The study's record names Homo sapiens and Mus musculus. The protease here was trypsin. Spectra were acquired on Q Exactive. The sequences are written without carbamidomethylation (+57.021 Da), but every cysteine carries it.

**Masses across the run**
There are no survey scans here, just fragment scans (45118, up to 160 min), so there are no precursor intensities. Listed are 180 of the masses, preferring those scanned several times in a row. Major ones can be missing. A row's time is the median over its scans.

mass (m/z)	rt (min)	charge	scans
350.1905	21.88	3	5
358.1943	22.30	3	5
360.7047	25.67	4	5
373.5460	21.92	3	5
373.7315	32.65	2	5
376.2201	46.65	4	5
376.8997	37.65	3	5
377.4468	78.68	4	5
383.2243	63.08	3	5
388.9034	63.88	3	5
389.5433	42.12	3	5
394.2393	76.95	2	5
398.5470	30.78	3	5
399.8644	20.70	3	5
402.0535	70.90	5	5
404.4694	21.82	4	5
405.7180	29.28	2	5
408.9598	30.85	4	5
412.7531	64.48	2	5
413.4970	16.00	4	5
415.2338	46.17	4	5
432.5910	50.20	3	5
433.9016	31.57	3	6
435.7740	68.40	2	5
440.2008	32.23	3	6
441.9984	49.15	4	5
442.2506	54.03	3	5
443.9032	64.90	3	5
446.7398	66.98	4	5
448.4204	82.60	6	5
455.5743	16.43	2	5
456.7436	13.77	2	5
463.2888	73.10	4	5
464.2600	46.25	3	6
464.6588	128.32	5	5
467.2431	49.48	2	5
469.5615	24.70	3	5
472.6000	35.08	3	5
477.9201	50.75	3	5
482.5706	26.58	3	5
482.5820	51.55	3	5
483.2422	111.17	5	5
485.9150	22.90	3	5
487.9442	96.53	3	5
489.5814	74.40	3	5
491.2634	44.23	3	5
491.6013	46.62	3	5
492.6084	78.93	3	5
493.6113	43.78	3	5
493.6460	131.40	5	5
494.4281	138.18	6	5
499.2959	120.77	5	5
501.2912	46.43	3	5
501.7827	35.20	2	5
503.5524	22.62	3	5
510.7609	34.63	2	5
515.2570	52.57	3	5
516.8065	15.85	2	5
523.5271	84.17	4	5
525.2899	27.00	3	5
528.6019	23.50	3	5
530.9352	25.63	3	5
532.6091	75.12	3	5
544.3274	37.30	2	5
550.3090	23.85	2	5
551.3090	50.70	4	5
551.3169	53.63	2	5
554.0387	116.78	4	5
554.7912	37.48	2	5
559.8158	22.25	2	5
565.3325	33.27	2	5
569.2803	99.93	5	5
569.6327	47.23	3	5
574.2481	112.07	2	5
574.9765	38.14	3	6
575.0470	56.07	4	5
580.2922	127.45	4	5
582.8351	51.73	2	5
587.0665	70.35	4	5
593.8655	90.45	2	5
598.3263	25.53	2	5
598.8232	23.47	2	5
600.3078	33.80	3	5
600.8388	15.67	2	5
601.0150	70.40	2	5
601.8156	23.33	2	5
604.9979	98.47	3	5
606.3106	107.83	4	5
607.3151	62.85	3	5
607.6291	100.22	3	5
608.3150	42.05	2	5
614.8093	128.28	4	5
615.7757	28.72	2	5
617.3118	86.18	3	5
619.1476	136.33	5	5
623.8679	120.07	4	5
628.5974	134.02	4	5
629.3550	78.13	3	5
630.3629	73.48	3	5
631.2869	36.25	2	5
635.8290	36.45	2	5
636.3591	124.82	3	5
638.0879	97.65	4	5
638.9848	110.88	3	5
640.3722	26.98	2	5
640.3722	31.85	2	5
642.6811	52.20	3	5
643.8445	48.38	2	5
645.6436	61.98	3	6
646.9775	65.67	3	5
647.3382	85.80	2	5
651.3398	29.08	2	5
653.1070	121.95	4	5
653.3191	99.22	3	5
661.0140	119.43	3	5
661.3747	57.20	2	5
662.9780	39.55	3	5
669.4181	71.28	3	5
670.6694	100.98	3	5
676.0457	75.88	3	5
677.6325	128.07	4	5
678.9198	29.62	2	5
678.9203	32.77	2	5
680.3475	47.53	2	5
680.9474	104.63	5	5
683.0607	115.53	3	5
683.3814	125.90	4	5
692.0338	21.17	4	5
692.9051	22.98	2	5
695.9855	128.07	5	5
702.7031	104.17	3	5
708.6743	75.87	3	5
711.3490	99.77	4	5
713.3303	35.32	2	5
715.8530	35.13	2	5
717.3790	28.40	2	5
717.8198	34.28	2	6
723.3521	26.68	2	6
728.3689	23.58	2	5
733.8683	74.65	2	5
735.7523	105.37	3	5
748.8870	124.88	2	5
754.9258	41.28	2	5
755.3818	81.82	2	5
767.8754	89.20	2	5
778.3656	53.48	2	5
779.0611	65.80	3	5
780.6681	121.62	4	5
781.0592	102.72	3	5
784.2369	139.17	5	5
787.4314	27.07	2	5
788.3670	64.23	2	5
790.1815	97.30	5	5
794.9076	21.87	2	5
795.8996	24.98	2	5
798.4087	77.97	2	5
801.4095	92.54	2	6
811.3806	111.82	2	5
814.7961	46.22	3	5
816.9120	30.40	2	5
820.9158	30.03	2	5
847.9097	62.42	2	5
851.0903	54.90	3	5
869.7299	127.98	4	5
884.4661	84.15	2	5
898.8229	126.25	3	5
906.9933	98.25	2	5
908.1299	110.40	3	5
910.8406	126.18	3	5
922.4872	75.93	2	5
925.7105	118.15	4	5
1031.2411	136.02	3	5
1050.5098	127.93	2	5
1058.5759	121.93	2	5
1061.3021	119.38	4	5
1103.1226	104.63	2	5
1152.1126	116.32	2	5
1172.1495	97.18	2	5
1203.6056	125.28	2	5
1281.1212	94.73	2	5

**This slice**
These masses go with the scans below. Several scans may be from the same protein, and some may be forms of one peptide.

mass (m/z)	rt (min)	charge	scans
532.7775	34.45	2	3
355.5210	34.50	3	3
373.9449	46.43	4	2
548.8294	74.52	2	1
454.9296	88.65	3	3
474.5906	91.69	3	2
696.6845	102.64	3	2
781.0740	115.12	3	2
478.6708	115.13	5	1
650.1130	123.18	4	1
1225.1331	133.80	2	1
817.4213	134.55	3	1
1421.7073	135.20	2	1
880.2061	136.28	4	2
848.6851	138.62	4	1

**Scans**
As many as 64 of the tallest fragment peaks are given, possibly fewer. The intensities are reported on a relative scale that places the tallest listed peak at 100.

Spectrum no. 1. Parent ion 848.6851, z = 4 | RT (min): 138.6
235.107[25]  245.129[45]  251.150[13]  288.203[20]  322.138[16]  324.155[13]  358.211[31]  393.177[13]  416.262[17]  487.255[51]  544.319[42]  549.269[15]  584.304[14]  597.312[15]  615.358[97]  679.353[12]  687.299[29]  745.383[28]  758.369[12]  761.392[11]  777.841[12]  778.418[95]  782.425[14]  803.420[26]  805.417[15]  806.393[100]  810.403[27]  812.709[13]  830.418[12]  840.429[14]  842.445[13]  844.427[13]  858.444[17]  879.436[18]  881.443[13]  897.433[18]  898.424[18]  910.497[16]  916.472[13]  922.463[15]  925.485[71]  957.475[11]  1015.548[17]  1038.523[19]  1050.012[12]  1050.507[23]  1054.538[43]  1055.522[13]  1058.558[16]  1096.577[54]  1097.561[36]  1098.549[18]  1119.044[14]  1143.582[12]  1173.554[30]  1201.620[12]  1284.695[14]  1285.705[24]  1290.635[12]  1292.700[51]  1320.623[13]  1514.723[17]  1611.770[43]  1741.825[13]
Identified fragments:
y2 288.203
y3 416.262
y4 544.319
y5 615.358
y6 778.418
y7 925.485
y8 1054.538
y12 1514.723
y13 1611.770
y13(2+) 806.393
b2 235.107
b3 322.138
b8 910.497
b10 1096.577
b11(2+) 597.312
b12 1292.700
y6-NH3 761.392
internal PF 245.129
internal EPP 324.155
internal PFI 358.211
internal PFIE 487.255
internal PFIEP 584.304
internal PPESFE 687.299
Candidate sequences:
1) YASLLKYAGEPVPFIEPPESFEFYAQQLR selected as M+2 (confidence 0.99)
Protein: Leucine-rich PPR motif-containing protein, mitochondrial (LRPPRC, P42704)

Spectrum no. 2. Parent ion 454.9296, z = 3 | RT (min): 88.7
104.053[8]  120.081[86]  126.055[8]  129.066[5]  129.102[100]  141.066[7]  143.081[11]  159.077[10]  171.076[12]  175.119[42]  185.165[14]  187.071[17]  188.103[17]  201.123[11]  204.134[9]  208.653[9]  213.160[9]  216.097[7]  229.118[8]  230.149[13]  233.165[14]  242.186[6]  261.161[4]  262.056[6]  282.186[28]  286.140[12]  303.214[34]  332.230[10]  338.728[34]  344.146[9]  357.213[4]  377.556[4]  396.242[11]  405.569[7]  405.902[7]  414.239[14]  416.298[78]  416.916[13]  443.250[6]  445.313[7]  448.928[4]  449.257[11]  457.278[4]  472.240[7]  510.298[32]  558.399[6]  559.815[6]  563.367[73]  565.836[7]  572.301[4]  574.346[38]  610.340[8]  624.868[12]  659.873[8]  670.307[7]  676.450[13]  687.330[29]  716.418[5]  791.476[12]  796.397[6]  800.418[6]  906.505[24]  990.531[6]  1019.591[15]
Identified fragments:
y1 175.119
y2 303.214
y3 416.298
y3(2+) 208.653
y4 563.367
y4(2+) 282.186
y5 676.450
y5(2+) 338.728
y6 791.476
y6(2+) 396.242
y7 906.505
y8 1019.591
y8(2+) 510.298
y9(2+) 574.346
y10(2+) 624.868
y10(3+) 416.916
b2 216.097
b4 457.278
b5 572.301
b6 687.330
b7 800.418
y9-NH3(2+) 565.836
b6-NH3 670.307
a2 188.103
precursor-H2O(3+) 448.928
precursor-NH3(3+) 449.257
internal LD-CO 201.123
internal LD 229.118
internal TK 230.149
internal LF-CO 233.165
internal KL 242.186
internal LF 261.161
internal LDD 344.146
internal KLD 357.213
internal KLDD 472.240
immonium F 120.081
Candidate sequences:
1) NTKLDDLFLKR (confidence 0.99)
Protein: Leucine-rich PPR motif-containing protein, mitochondrial (LRPPRC, P42704)

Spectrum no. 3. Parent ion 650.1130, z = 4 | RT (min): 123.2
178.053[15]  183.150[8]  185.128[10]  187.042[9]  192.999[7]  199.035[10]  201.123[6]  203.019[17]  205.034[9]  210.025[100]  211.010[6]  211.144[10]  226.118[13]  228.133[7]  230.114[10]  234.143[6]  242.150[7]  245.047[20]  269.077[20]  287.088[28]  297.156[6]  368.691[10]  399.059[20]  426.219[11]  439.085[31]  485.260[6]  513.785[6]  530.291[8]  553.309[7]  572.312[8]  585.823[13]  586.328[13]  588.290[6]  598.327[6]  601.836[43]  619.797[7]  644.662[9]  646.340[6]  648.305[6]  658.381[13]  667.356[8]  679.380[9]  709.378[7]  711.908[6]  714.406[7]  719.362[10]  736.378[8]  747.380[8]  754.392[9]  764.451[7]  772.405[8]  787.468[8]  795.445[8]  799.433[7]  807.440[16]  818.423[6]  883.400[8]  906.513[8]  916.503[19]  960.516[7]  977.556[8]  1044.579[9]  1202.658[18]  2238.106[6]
Identified fragments:
y6 679.380
y8 807.440
y9 906.513
y10 977.556
y11(2+) 553.309
y12 1202.658
y12(2+) 601.836
y13(2+) 658.381
y20(3+) 667.356
b4 485.260
b5 598.327
b7 772.405
y10-NH3 960.516
y16-H2O(2+) 799.433
b7-H2O 754.392
b8-H2O(2+) 426.219
internal AVG 228.133
internal PQA 297.156
Candidate sequences:
1) HFVTISSPLATQIPQAVGAAYAAKR (confidence 0.90)
Protein: 2-oxoisovalerate dehydrogenase subunit alpha, mitochondrial (BCKDHA, P12694)

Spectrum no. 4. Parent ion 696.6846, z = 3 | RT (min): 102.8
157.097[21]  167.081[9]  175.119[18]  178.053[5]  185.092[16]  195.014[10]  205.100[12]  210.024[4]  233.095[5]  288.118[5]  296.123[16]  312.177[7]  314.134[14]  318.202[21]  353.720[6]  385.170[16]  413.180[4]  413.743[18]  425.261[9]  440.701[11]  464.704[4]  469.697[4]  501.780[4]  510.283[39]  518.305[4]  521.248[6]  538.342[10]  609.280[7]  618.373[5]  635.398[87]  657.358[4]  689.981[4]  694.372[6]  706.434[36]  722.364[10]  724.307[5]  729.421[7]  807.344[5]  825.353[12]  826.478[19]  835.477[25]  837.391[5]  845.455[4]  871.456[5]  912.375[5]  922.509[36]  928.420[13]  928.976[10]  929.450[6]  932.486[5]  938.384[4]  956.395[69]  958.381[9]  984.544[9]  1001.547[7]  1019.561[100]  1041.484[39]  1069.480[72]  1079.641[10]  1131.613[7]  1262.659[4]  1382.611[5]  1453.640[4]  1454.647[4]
Identified fragments:
y1 175.119
y2 312.177
y3 425.261
y4 538.342
y5 635.398
y5(2+) 318.202
y6 706.434
y6(2+) 353.720
y7 835.477
y8 922.509
y9 1019.561
y9(2+) 510.283
b2 233.095
b6 724.307
b7 825.353
b7(2+) 413.180
b8 956.395
b9 1069.480
b12 1382.611
b13 1453.640
y5-NH3 618.373
y9-H2O 1001.547
b7-H2O 807.344
b8-H2O 938.384
b8-H2O(2+) 469.697
a2 205.100
a9 1041.484
internal PS-CO 157.097
internal PS-H2O 167.081
internal PS 185.092
internal SEA 288.118
internal PSE-H2O 296.123
internal PSE 314.134
internal PSEA 385.170
b13 isotope 1454.647
Candidate sequences:
1) TMDYRGTMIPSEAPLLHR (confidence 0.99)
Protein: Large ribosomal subunit protein uL24m (MRPL24, Q96A35)
Probably mixed in: VALRTLGDTGFMPPDKITR (3+), giving y6 729.421, b8 826.478, b10 984.544, b11 1131.613, b12 1262.659

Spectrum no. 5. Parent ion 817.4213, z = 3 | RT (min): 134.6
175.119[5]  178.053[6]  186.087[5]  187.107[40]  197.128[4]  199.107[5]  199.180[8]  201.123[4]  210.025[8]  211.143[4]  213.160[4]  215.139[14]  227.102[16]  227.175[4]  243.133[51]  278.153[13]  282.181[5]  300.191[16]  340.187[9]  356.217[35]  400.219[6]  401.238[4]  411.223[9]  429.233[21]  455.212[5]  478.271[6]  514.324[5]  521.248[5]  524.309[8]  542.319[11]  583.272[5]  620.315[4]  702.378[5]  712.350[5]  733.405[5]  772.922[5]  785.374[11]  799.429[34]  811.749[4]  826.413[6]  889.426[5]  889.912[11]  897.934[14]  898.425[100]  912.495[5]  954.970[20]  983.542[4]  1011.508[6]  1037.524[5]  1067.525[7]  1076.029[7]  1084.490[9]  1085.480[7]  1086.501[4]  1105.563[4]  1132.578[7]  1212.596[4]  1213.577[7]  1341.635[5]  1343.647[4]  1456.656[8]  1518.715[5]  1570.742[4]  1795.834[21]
Identified fragments:
y2 278.153
y4 478.271
y7 826.413
y9 1084.490
y10 1212.596
y11 1341.635
y12 1456.656
y13(2+) 785.374
y15 1795.834
y15(2+) 898.425
y16(2+) 954.970
y17(2+) 1011.508
y18(2+) 1076.029
y19(2+) 1132.578
b2 187.107
b3 300.191
b4 429.233
b5 542.319
y15-H2O(2+) 889.426
y15-NH3(2+) 889.912
y18-NH3(2+) 1067.525
b3-H2O 282.181
b4-H2O 411.223
b5-H2O 524.309
a4 401.238
a5 514.324
precursor-NH3(3+) 811.749
internal PE-CO 199.107
internal LI-CO 199.180
internal SL 201.123
internal IP 211.143
internal VL 213.160
internal LE-CO 215.139
internal PE 227.102
internal LI 227.175
internal LE 243.133
internal IPE 340.187
internal LEL 356.217
internal PELN[+0.9840] 455.212
internal PELN[+0.9840]EK 712.350
Candidate sequences:
1) SVLELIPELN[+0.9840]EKEEAYNSLMK (confidence 0.98)
Protein: Leucine-rich PPR motif-containing protein, mitochondrial (LRPPRC, P42704)

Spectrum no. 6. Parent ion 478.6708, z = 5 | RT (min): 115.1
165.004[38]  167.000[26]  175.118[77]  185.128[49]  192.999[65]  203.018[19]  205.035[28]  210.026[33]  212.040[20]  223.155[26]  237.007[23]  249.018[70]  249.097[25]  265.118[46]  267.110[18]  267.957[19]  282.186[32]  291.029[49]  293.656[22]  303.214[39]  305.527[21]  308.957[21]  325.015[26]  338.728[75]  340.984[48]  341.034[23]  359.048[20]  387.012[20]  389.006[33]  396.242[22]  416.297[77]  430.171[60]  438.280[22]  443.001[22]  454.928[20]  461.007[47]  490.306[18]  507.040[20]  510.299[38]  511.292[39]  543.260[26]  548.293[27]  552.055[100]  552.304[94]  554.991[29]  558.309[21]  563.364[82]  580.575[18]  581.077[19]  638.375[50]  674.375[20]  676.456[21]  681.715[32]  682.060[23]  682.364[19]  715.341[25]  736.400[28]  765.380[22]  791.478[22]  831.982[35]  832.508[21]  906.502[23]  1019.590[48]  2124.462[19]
Relative to scan 2, this peptide measures about 1026.55 Da heavier. The peaks in common include that scan's y4(2+), y5, y5(2+), y6, y6(2+), y7, y8 and y8(2+).
Identified fragments:
y1 175.118
y2 303.214
y3 416.297
y4 563.364
y4(2+) 282.186
y5 676.456
y5(2+) 338.728
y6 791.478
y6(2+) 396.242
y7 906.502
y8 1019.590
y8(2+) 510.299
y11(3+) 454.928
y14(2+) 831.982
y14(3+) 554.991
y16(3+) 638.375
b2 185.128
internal YEH 430.171
Candidate sequences:
1) ALYEHLTAKNTKLDDLFLKR (confidence 0.99)
Protein: Leucine-rich PPR motif-containing protein, mitochondrial (LRPPRC, P42704)

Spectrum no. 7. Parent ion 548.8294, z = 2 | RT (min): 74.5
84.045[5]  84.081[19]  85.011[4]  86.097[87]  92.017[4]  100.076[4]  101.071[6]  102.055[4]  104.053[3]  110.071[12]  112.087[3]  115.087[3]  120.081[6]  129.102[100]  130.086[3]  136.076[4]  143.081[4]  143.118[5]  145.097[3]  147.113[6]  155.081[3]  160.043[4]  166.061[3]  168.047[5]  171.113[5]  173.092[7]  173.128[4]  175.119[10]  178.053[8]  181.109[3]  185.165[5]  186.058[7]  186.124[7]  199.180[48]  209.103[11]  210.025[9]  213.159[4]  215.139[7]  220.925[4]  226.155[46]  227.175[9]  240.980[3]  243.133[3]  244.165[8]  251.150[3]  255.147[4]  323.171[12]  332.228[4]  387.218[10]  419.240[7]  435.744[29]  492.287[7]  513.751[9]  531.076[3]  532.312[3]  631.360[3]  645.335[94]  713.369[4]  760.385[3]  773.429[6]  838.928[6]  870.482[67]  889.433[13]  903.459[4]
Identified fragments:
y1 175.119
y3 419.240
y5 645.335
y5(2+) 323.171
y6 773.429
y6(2+) 387.218
y7 870.482
y7(2+) 435.744
y8(2+) 492.287
b2 227.175
y2-NH3 255.147
a2 199.180
internal PK 226.155
immonium E-H2O 84.045
immonium K-NH3 84.081
immonium L/I 86.097
immonium E 102.055
immonium R-NH3 112.087
immonium F 120.081
Candidate sequences:
1) IIPKPEFPR (confidence 0.99)
Protein: Large ribosomal subunit protein uL24m (MRPL24, Q96A35)

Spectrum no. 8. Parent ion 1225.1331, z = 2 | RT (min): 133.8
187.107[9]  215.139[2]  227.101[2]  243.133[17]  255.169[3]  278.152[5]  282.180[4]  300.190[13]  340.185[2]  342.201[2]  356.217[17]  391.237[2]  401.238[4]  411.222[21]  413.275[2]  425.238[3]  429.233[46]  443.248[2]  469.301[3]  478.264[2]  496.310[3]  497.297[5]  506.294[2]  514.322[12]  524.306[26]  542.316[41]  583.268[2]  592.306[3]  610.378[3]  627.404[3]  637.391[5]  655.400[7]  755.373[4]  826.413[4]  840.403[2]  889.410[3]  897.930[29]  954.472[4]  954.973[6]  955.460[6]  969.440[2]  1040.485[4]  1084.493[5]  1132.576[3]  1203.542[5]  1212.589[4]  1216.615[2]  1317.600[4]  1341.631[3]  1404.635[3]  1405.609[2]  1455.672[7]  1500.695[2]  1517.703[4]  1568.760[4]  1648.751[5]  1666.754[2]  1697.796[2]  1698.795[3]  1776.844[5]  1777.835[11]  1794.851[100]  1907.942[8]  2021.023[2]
Compared with scan 5, this peptide measures about 0.99 Da lighter. Recurring here: that scan's b4, b5, y2, y4, y7, y9, y10 and y11. Shifted by that mass, divided by the ion's charge: scan 5's y12 to 1455.672, y15 to 1794.851, y15(2+) to 897.930, y16(2+) to 954.472.
Identified fragments:
y2 278.152
y3 391.237
y4 478.264
y5 592.306
y6 755.373
y7 826.413
y8 955.460
y9 1084.493
y10 1212.589
y11 1341.631
y12 1455.672
y13 1568.760
y14 1697.796
y15 1794.851
y15(2+) 897.930
y16 1907.942
y16(2+) 954.472
y17 2021.023
b2 187.107
b3 300.190
b4 429.233
b5 542.316
b6 655.400
y14-H2O(2+) 840.403
y15-H2O 1776.844
y15-NH3 1777.835
y15-NH3(2+) 889.410
b3-H2O 282.180
b4-H2O 411.222
b5-H2O 524.306
b6-H2O 637.391
a4 401.238
a5 514.322
a6 627.404
precursor-NH3(2+) 1216.615
internal LE-CO 215.139
internal PE 227.101
internal LE 243.133
internal IPE 340.185
internal VLE 342.201
internal LEL 356.217
internal LELI 469.301
internal PELNE 583.268
y16(2+) isotope 954.973
y14 isotope 1698.795
Candidate sequences:
1) SVLELIPELNEKEEAYNSLMK (confidence 0.99)
Protein: Leucine-rich PPR motif-containing protein, mitochondrial (LRPPRC, P42704)

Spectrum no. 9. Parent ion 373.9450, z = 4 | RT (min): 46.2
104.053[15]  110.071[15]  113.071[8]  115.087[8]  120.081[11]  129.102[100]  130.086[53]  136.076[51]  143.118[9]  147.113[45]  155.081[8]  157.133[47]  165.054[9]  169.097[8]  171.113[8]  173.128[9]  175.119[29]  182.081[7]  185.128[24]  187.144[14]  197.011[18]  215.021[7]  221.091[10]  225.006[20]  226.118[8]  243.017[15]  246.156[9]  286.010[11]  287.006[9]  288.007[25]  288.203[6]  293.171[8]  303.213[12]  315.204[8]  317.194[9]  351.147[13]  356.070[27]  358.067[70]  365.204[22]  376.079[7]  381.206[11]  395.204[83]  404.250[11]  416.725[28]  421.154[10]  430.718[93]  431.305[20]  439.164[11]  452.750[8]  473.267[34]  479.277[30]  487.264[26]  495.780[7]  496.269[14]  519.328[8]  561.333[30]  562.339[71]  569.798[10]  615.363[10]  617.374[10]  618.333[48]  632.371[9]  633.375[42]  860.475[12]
Identified fragments:
y1 147.113
y2 303.213
y3 431.305
y5 617.374
y9(2+) 479.277
b2 221.091
b4 439.164
y1-H2O 129.102
y1-NH3 130.086
b4-H2O 421.154
immonium M 104.053
immonium Y 136.076
Candidate sequences:
1) YGMSPPGSVADKRK (confidence 0.99)
Protein: Large ribosomal subunit protein uL24m (MRPL24, Q96A35)

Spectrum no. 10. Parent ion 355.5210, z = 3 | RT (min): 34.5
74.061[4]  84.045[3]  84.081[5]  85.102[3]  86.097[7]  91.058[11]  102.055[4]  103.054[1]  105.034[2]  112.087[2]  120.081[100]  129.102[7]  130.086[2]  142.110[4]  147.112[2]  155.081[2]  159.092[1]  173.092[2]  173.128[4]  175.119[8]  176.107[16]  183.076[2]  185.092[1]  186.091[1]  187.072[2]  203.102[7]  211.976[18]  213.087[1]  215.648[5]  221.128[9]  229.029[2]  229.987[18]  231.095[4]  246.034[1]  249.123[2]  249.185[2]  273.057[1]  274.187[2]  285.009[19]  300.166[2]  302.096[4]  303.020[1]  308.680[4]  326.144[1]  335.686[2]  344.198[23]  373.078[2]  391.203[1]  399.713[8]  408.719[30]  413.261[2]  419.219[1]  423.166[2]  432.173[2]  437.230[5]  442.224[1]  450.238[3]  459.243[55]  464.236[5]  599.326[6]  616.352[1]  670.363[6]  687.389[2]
Identified fragments:
y1 175.119
y2 274.187
y3(2+) 215.648
y5 616.352
y5(2+) 308.680
y6 687.389
y6(2+) 344.198
y7(2+) 408.719
y8(2+) 459.243
b2 249.123
y3-NH3 413.261
y5-NH3 599.326
y5-NH3(2+) 300.166
y6-NH3 670.363
y6-NH3(2+) 335.686
y7-H2O(2+) 399.713
y8-H2O(2+) 450.238
a2 221.128
internal GE 187.072
internal TE-CO 203.102
internal TE-H2O 213.087
internal TE 231.095
immonium T 74.061
immonium E-H2O 84.045
immonium E 102.055
immonium R-NH3 112.087
immonium F 120.081
Candidate sequences:
1) FTEAGERVR (confidence 0.99)
Protein: Large ribosomal subunit protein uL24m (MRPL24, Q96A35)

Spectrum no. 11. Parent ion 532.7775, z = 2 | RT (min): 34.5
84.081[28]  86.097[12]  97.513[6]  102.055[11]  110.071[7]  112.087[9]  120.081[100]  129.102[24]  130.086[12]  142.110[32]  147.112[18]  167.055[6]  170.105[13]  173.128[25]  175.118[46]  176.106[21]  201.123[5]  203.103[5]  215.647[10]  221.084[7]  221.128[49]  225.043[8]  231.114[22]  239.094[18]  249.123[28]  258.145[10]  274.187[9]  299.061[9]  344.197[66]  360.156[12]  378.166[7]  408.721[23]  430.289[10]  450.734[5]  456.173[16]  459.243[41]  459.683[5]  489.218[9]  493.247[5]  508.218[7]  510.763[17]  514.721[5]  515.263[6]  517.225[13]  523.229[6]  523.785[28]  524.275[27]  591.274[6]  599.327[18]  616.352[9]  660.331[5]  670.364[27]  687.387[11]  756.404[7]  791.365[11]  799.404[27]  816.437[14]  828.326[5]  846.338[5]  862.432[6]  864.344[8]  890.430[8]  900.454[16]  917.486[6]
Same neutral mass as scan 10, in a different charge state and at about the same time. Recurring here: scan 10's b2, y1, y2, y5, y6, y6(2+), y7(2+) and y8(2+).
Identified fragments:
y1 175.118
y2 274.187
y3 430.289
y5 616.352
y6 687.387
y6(2+) 344.197
y7 816.437
y7(2+) 408.721
y8 917.486
y8(2+) 459.243
b2 249.123
b3 378.166
b7 791.365
b8 890.430
y5-NH3 599.327
y6-NH3 670.364
y7-NH3 799.404
y8-NH3 900.454
y8-NH3(2+) 450.734
b2-H2O 231.114
b3-H2O 360.156
a2 221.128
immonium E 102.055
immonium R-NH3 112.087
immonium F 120.081
Candidate sequences:
1) FTEAGERVR (confidence 0.99)
Protein: Large ribosomal subunit protein uL24m (MRPL24, Q96A35)

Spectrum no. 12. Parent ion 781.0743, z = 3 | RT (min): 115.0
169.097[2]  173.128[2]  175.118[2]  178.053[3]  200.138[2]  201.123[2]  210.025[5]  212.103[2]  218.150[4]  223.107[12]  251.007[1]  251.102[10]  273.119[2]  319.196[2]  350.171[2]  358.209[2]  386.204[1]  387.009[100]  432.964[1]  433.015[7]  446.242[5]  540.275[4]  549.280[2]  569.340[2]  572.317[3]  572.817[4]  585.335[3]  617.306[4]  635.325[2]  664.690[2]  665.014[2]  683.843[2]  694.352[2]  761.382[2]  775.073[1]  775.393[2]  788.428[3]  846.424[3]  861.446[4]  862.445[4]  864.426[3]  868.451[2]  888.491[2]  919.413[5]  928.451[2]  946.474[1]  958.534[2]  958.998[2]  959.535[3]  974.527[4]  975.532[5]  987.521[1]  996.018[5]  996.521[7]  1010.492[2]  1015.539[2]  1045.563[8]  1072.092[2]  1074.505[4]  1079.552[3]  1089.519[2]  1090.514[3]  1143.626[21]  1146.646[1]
Identified fragments:
y2 218.150
y3 319.196
y5 569.340
y7 861.446
y8 974.527
y9 1045.563
y18(2+) 996.018
b2 251.102
b3 350.171
b13(2+) 683.843
y2-H2O 200.138
y2-NH3 201.123
y18-NH3(2+) 987.521
a2 223.107
precursor-NH3(3+) 775.073
internal SAKA 358.209
y7 isotope 862.445
y8 isotope 975.532
y18(2+) isotope 996.521
Candidate sequences:
1) SYVSEKDVTSAKALYEHLTAK selected as M+1 (confidence 0.90)
Protein: Leucine-rich PPR motif-containing protein, mitochondrial (LRPPRC, P42704)

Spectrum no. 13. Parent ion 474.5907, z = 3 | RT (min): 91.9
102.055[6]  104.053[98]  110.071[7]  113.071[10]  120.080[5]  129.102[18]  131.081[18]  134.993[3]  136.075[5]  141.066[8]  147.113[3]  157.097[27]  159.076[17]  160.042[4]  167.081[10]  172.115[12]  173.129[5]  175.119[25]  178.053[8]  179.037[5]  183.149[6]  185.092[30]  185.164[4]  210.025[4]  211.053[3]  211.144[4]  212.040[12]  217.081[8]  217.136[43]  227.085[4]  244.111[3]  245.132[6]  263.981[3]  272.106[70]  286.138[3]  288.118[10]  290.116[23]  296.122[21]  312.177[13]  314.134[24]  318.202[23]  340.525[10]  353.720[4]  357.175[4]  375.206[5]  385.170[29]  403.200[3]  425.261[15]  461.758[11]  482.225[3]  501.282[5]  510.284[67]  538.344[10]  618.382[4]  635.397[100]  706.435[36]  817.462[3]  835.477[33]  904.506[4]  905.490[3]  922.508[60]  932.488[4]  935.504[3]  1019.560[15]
Relative to scan 4, the neutral mass is about 666.28 Da lighter. Shared peaks include scan 4's y5, y5(2+), y6, y6(2+), y7, y8, y9 and y9(2+). Moved by the same mass: scan 4's b7 to 159.076 (b2 here), b8 to 290.116 (b3 here), b9 to 403.200 (b4 here).
Identified fragments:
y1 175.119
y2 312.177
y3 425.261
y4 538.344
y5 635.397
y5(2+) 318.202
y6 706.435
y6(2+) 353.720
y7 835.477
y8 922.508
y8(2+) 461.758
y9 1019.560
y9(2+) 510.284
b2 159.076
b3 290.116
b4 403.200
y7-H2O 817.462
y8-H2O 904.506
y8-NH3 905.490
y9-H2O(2+) 501.282
b2-H2O 141.066
b3-H2O 272.106
a2 131.081
a4 375.206
internal PS-CO 157.097
internal PS-H2O 167.081
internal IP-CO 183.149
internal PS 185.092
internal IP 211.144
internal SE 217.081
internal MI-CO 217.136
internal MI 245.132
internal SEA 288.118
internal PSE-H2O 296.122
internal PSE 314.134
internal PSEA 385.170
internal PSEAP 482.225
immonium E 102.055
immonium M 104.053
immonium H 110.071
Candidate sequences:
1) GTMIPSEAPLLHR (confidence 0.99)
Protein: Large ribosomal subunit protein uL24m (MRPL24, Q96A35)

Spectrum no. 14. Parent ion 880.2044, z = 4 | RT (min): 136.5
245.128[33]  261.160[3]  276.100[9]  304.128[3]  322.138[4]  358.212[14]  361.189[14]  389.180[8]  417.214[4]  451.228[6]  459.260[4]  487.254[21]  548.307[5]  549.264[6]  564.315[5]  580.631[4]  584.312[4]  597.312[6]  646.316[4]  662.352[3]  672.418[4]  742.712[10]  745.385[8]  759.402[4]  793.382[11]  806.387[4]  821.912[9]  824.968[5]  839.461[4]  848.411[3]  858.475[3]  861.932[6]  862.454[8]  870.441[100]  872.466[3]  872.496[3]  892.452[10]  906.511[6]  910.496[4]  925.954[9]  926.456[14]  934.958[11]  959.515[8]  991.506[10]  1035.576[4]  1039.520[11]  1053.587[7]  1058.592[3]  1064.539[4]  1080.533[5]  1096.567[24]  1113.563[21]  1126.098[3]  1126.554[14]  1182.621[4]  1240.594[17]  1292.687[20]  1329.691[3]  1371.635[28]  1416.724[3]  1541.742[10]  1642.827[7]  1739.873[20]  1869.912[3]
Identified fragments:
y5 672.418
y7 906.511
y8 1053.587
y9 1182.621
y10 1329.691
y11 1416.724
y13 1642.827
y13(2+) 821.912
y14 1739.873
y14(2+) 870.441
y14(3+) 580.631
y15(2+) 934.958
y16(2+) 991.506
y18(2+) 1113.563
y18(3+) 742.712
b3 322.138
b5 548.307
b7 839.461
b8 910.496
b10 1096.567
b11(2+) 597.312
b12 1292.687
y14-NH3(2+) 861.932
y15-H2O(2+) 925.954
y15-NH3(2+) 926.456
b3-H2O 304.128
b4-H2O 417.214
internal PF 245.128
internal FI 261.160
internal PFI 358.212
internal PFIE 487.254
Candidate sequences:
1) YASLLKYAGEPVPFIEPPESFEFYAQQLRK (confidence 0.99)
Protein: Leucine-rich PPR motif-containing protein, mitochondrial (LRPPRC, P42704)

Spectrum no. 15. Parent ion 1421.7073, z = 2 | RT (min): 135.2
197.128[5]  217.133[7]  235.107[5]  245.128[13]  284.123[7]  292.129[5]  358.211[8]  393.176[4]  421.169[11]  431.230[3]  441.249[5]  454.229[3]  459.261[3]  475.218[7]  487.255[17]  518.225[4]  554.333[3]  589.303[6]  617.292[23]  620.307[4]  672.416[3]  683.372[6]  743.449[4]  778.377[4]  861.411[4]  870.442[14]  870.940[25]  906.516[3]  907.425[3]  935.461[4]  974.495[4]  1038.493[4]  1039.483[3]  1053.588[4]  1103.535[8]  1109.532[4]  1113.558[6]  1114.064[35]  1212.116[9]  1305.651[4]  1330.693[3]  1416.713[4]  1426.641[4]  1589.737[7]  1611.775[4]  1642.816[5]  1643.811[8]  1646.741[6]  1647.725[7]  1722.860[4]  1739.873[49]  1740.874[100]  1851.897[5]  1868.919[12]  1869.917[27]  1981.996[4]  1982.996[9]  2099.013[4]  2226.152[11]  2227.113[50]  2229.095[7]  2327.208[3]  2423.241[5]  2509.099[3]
Compared with scan 14, the neutral mass is about 675.39 Da lighter. Recurring here: scan 14's y5, y7, y8, y11, y13, y14, y14(2+) and y18(2+). Moved by the same mass: scan 14's b8 to 235.107 (b2 here), b10 to 421.169 (b4 here), b12 to 617.292 (b6 here).
Identified fragments:
y5 672.416
y6 743.449
y7 906.516
y8 1053.588
y11 1416.713
y13 1642.816
y14 1739.873
y14(2+) 870.442
y15 1868.919
y16 1981.996
y18 2226.152
y18(2+) 1113.558
b2 235.107
b3 292.129
b4 421.169
b5 518.225
b6 617.292
b8 861.411
b9 974.495
b10 1103.535
y14-NH3 1722.860
y15-NH3 1851.897
a4 393.176
internal GEP 284.123
internal PFI 358.211
internal PVPF 441.249
internal PFIE 487.255
internal PVPFI 554.333
internal PVPFIE 683.372
y14(2+) isotope 870.940
y13 isotope 1643.811
y14 isotope 1740.874
y15 isotope 1869.917
Candidate sequences:
1) YAGEPVPFIEPPESFEFYAQQLRK (confidence 0.99)
Protein: Leucine-rich PPR motif-containing protein, mitochondrial (LRPPRC, P42704)

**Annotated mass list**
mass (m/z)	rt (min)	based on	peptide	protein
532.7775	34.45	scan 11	FTEAGERVR	MRPL24
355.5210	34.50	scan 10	FTEAGERVR	MRPL24
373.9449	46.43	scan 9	YGMSPPGSVADKRK	MRPL24
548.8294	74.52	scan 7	IIPKPEFPR	MRPL24
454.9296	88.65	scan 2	NTKLDDLFLKR	LRPPRC
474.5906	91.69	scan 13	GTMIPSEAPLLHR	MRPL24
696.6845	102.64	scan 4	TMDYRGTMIPSEAPLLHR	MRPL24
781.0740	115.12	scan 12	SYVSEKDVTSAKALYEHLTAK selected as M+1	LRPPRC
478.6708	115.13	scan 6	ALYEHLTAKNTKLDDLFLKR	LRPPRC
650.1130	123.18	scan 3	HFVTISSPLATQIPQAVGAAYAAKR	BCKDHA
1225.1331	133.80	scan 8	SVLELIPELNEKEEAYNSLMK	LRPPRC
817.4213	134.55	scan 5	SVLELIPELN[+0.9840]EKEEAYNSLMK	LRPPRC
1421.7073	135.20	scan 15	YAGEPVPFIEPPESFEFYAQQLRK	LRPPRC
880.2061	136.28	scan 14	YASLLKYAGEPVPFIEPPESFEFYAQQLRK	LRPPRC
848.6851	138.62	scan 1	YASLLKYAGEPVPFIEPPESFEFYAQQLR selected as M+2	LRPPRC

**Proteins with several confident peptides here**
- Scans 1, 2, 5, 6, 8, 12, 14 and 15: 7 peptides of Leucine-rich PPR motif-containing protein, mitochondrial (LRPPRC, P42704). These scans cover residues 1306-1388 of its 1394 residues.
- Scans 4, 7, 9, 10, 11 and 13: 5 peptides of Large ribosomal subunit protein uL24m (MRPL24, Q96A35). These scans cover residues 21-34, 101-118, 137-145 and 153-161 of its 216 residues.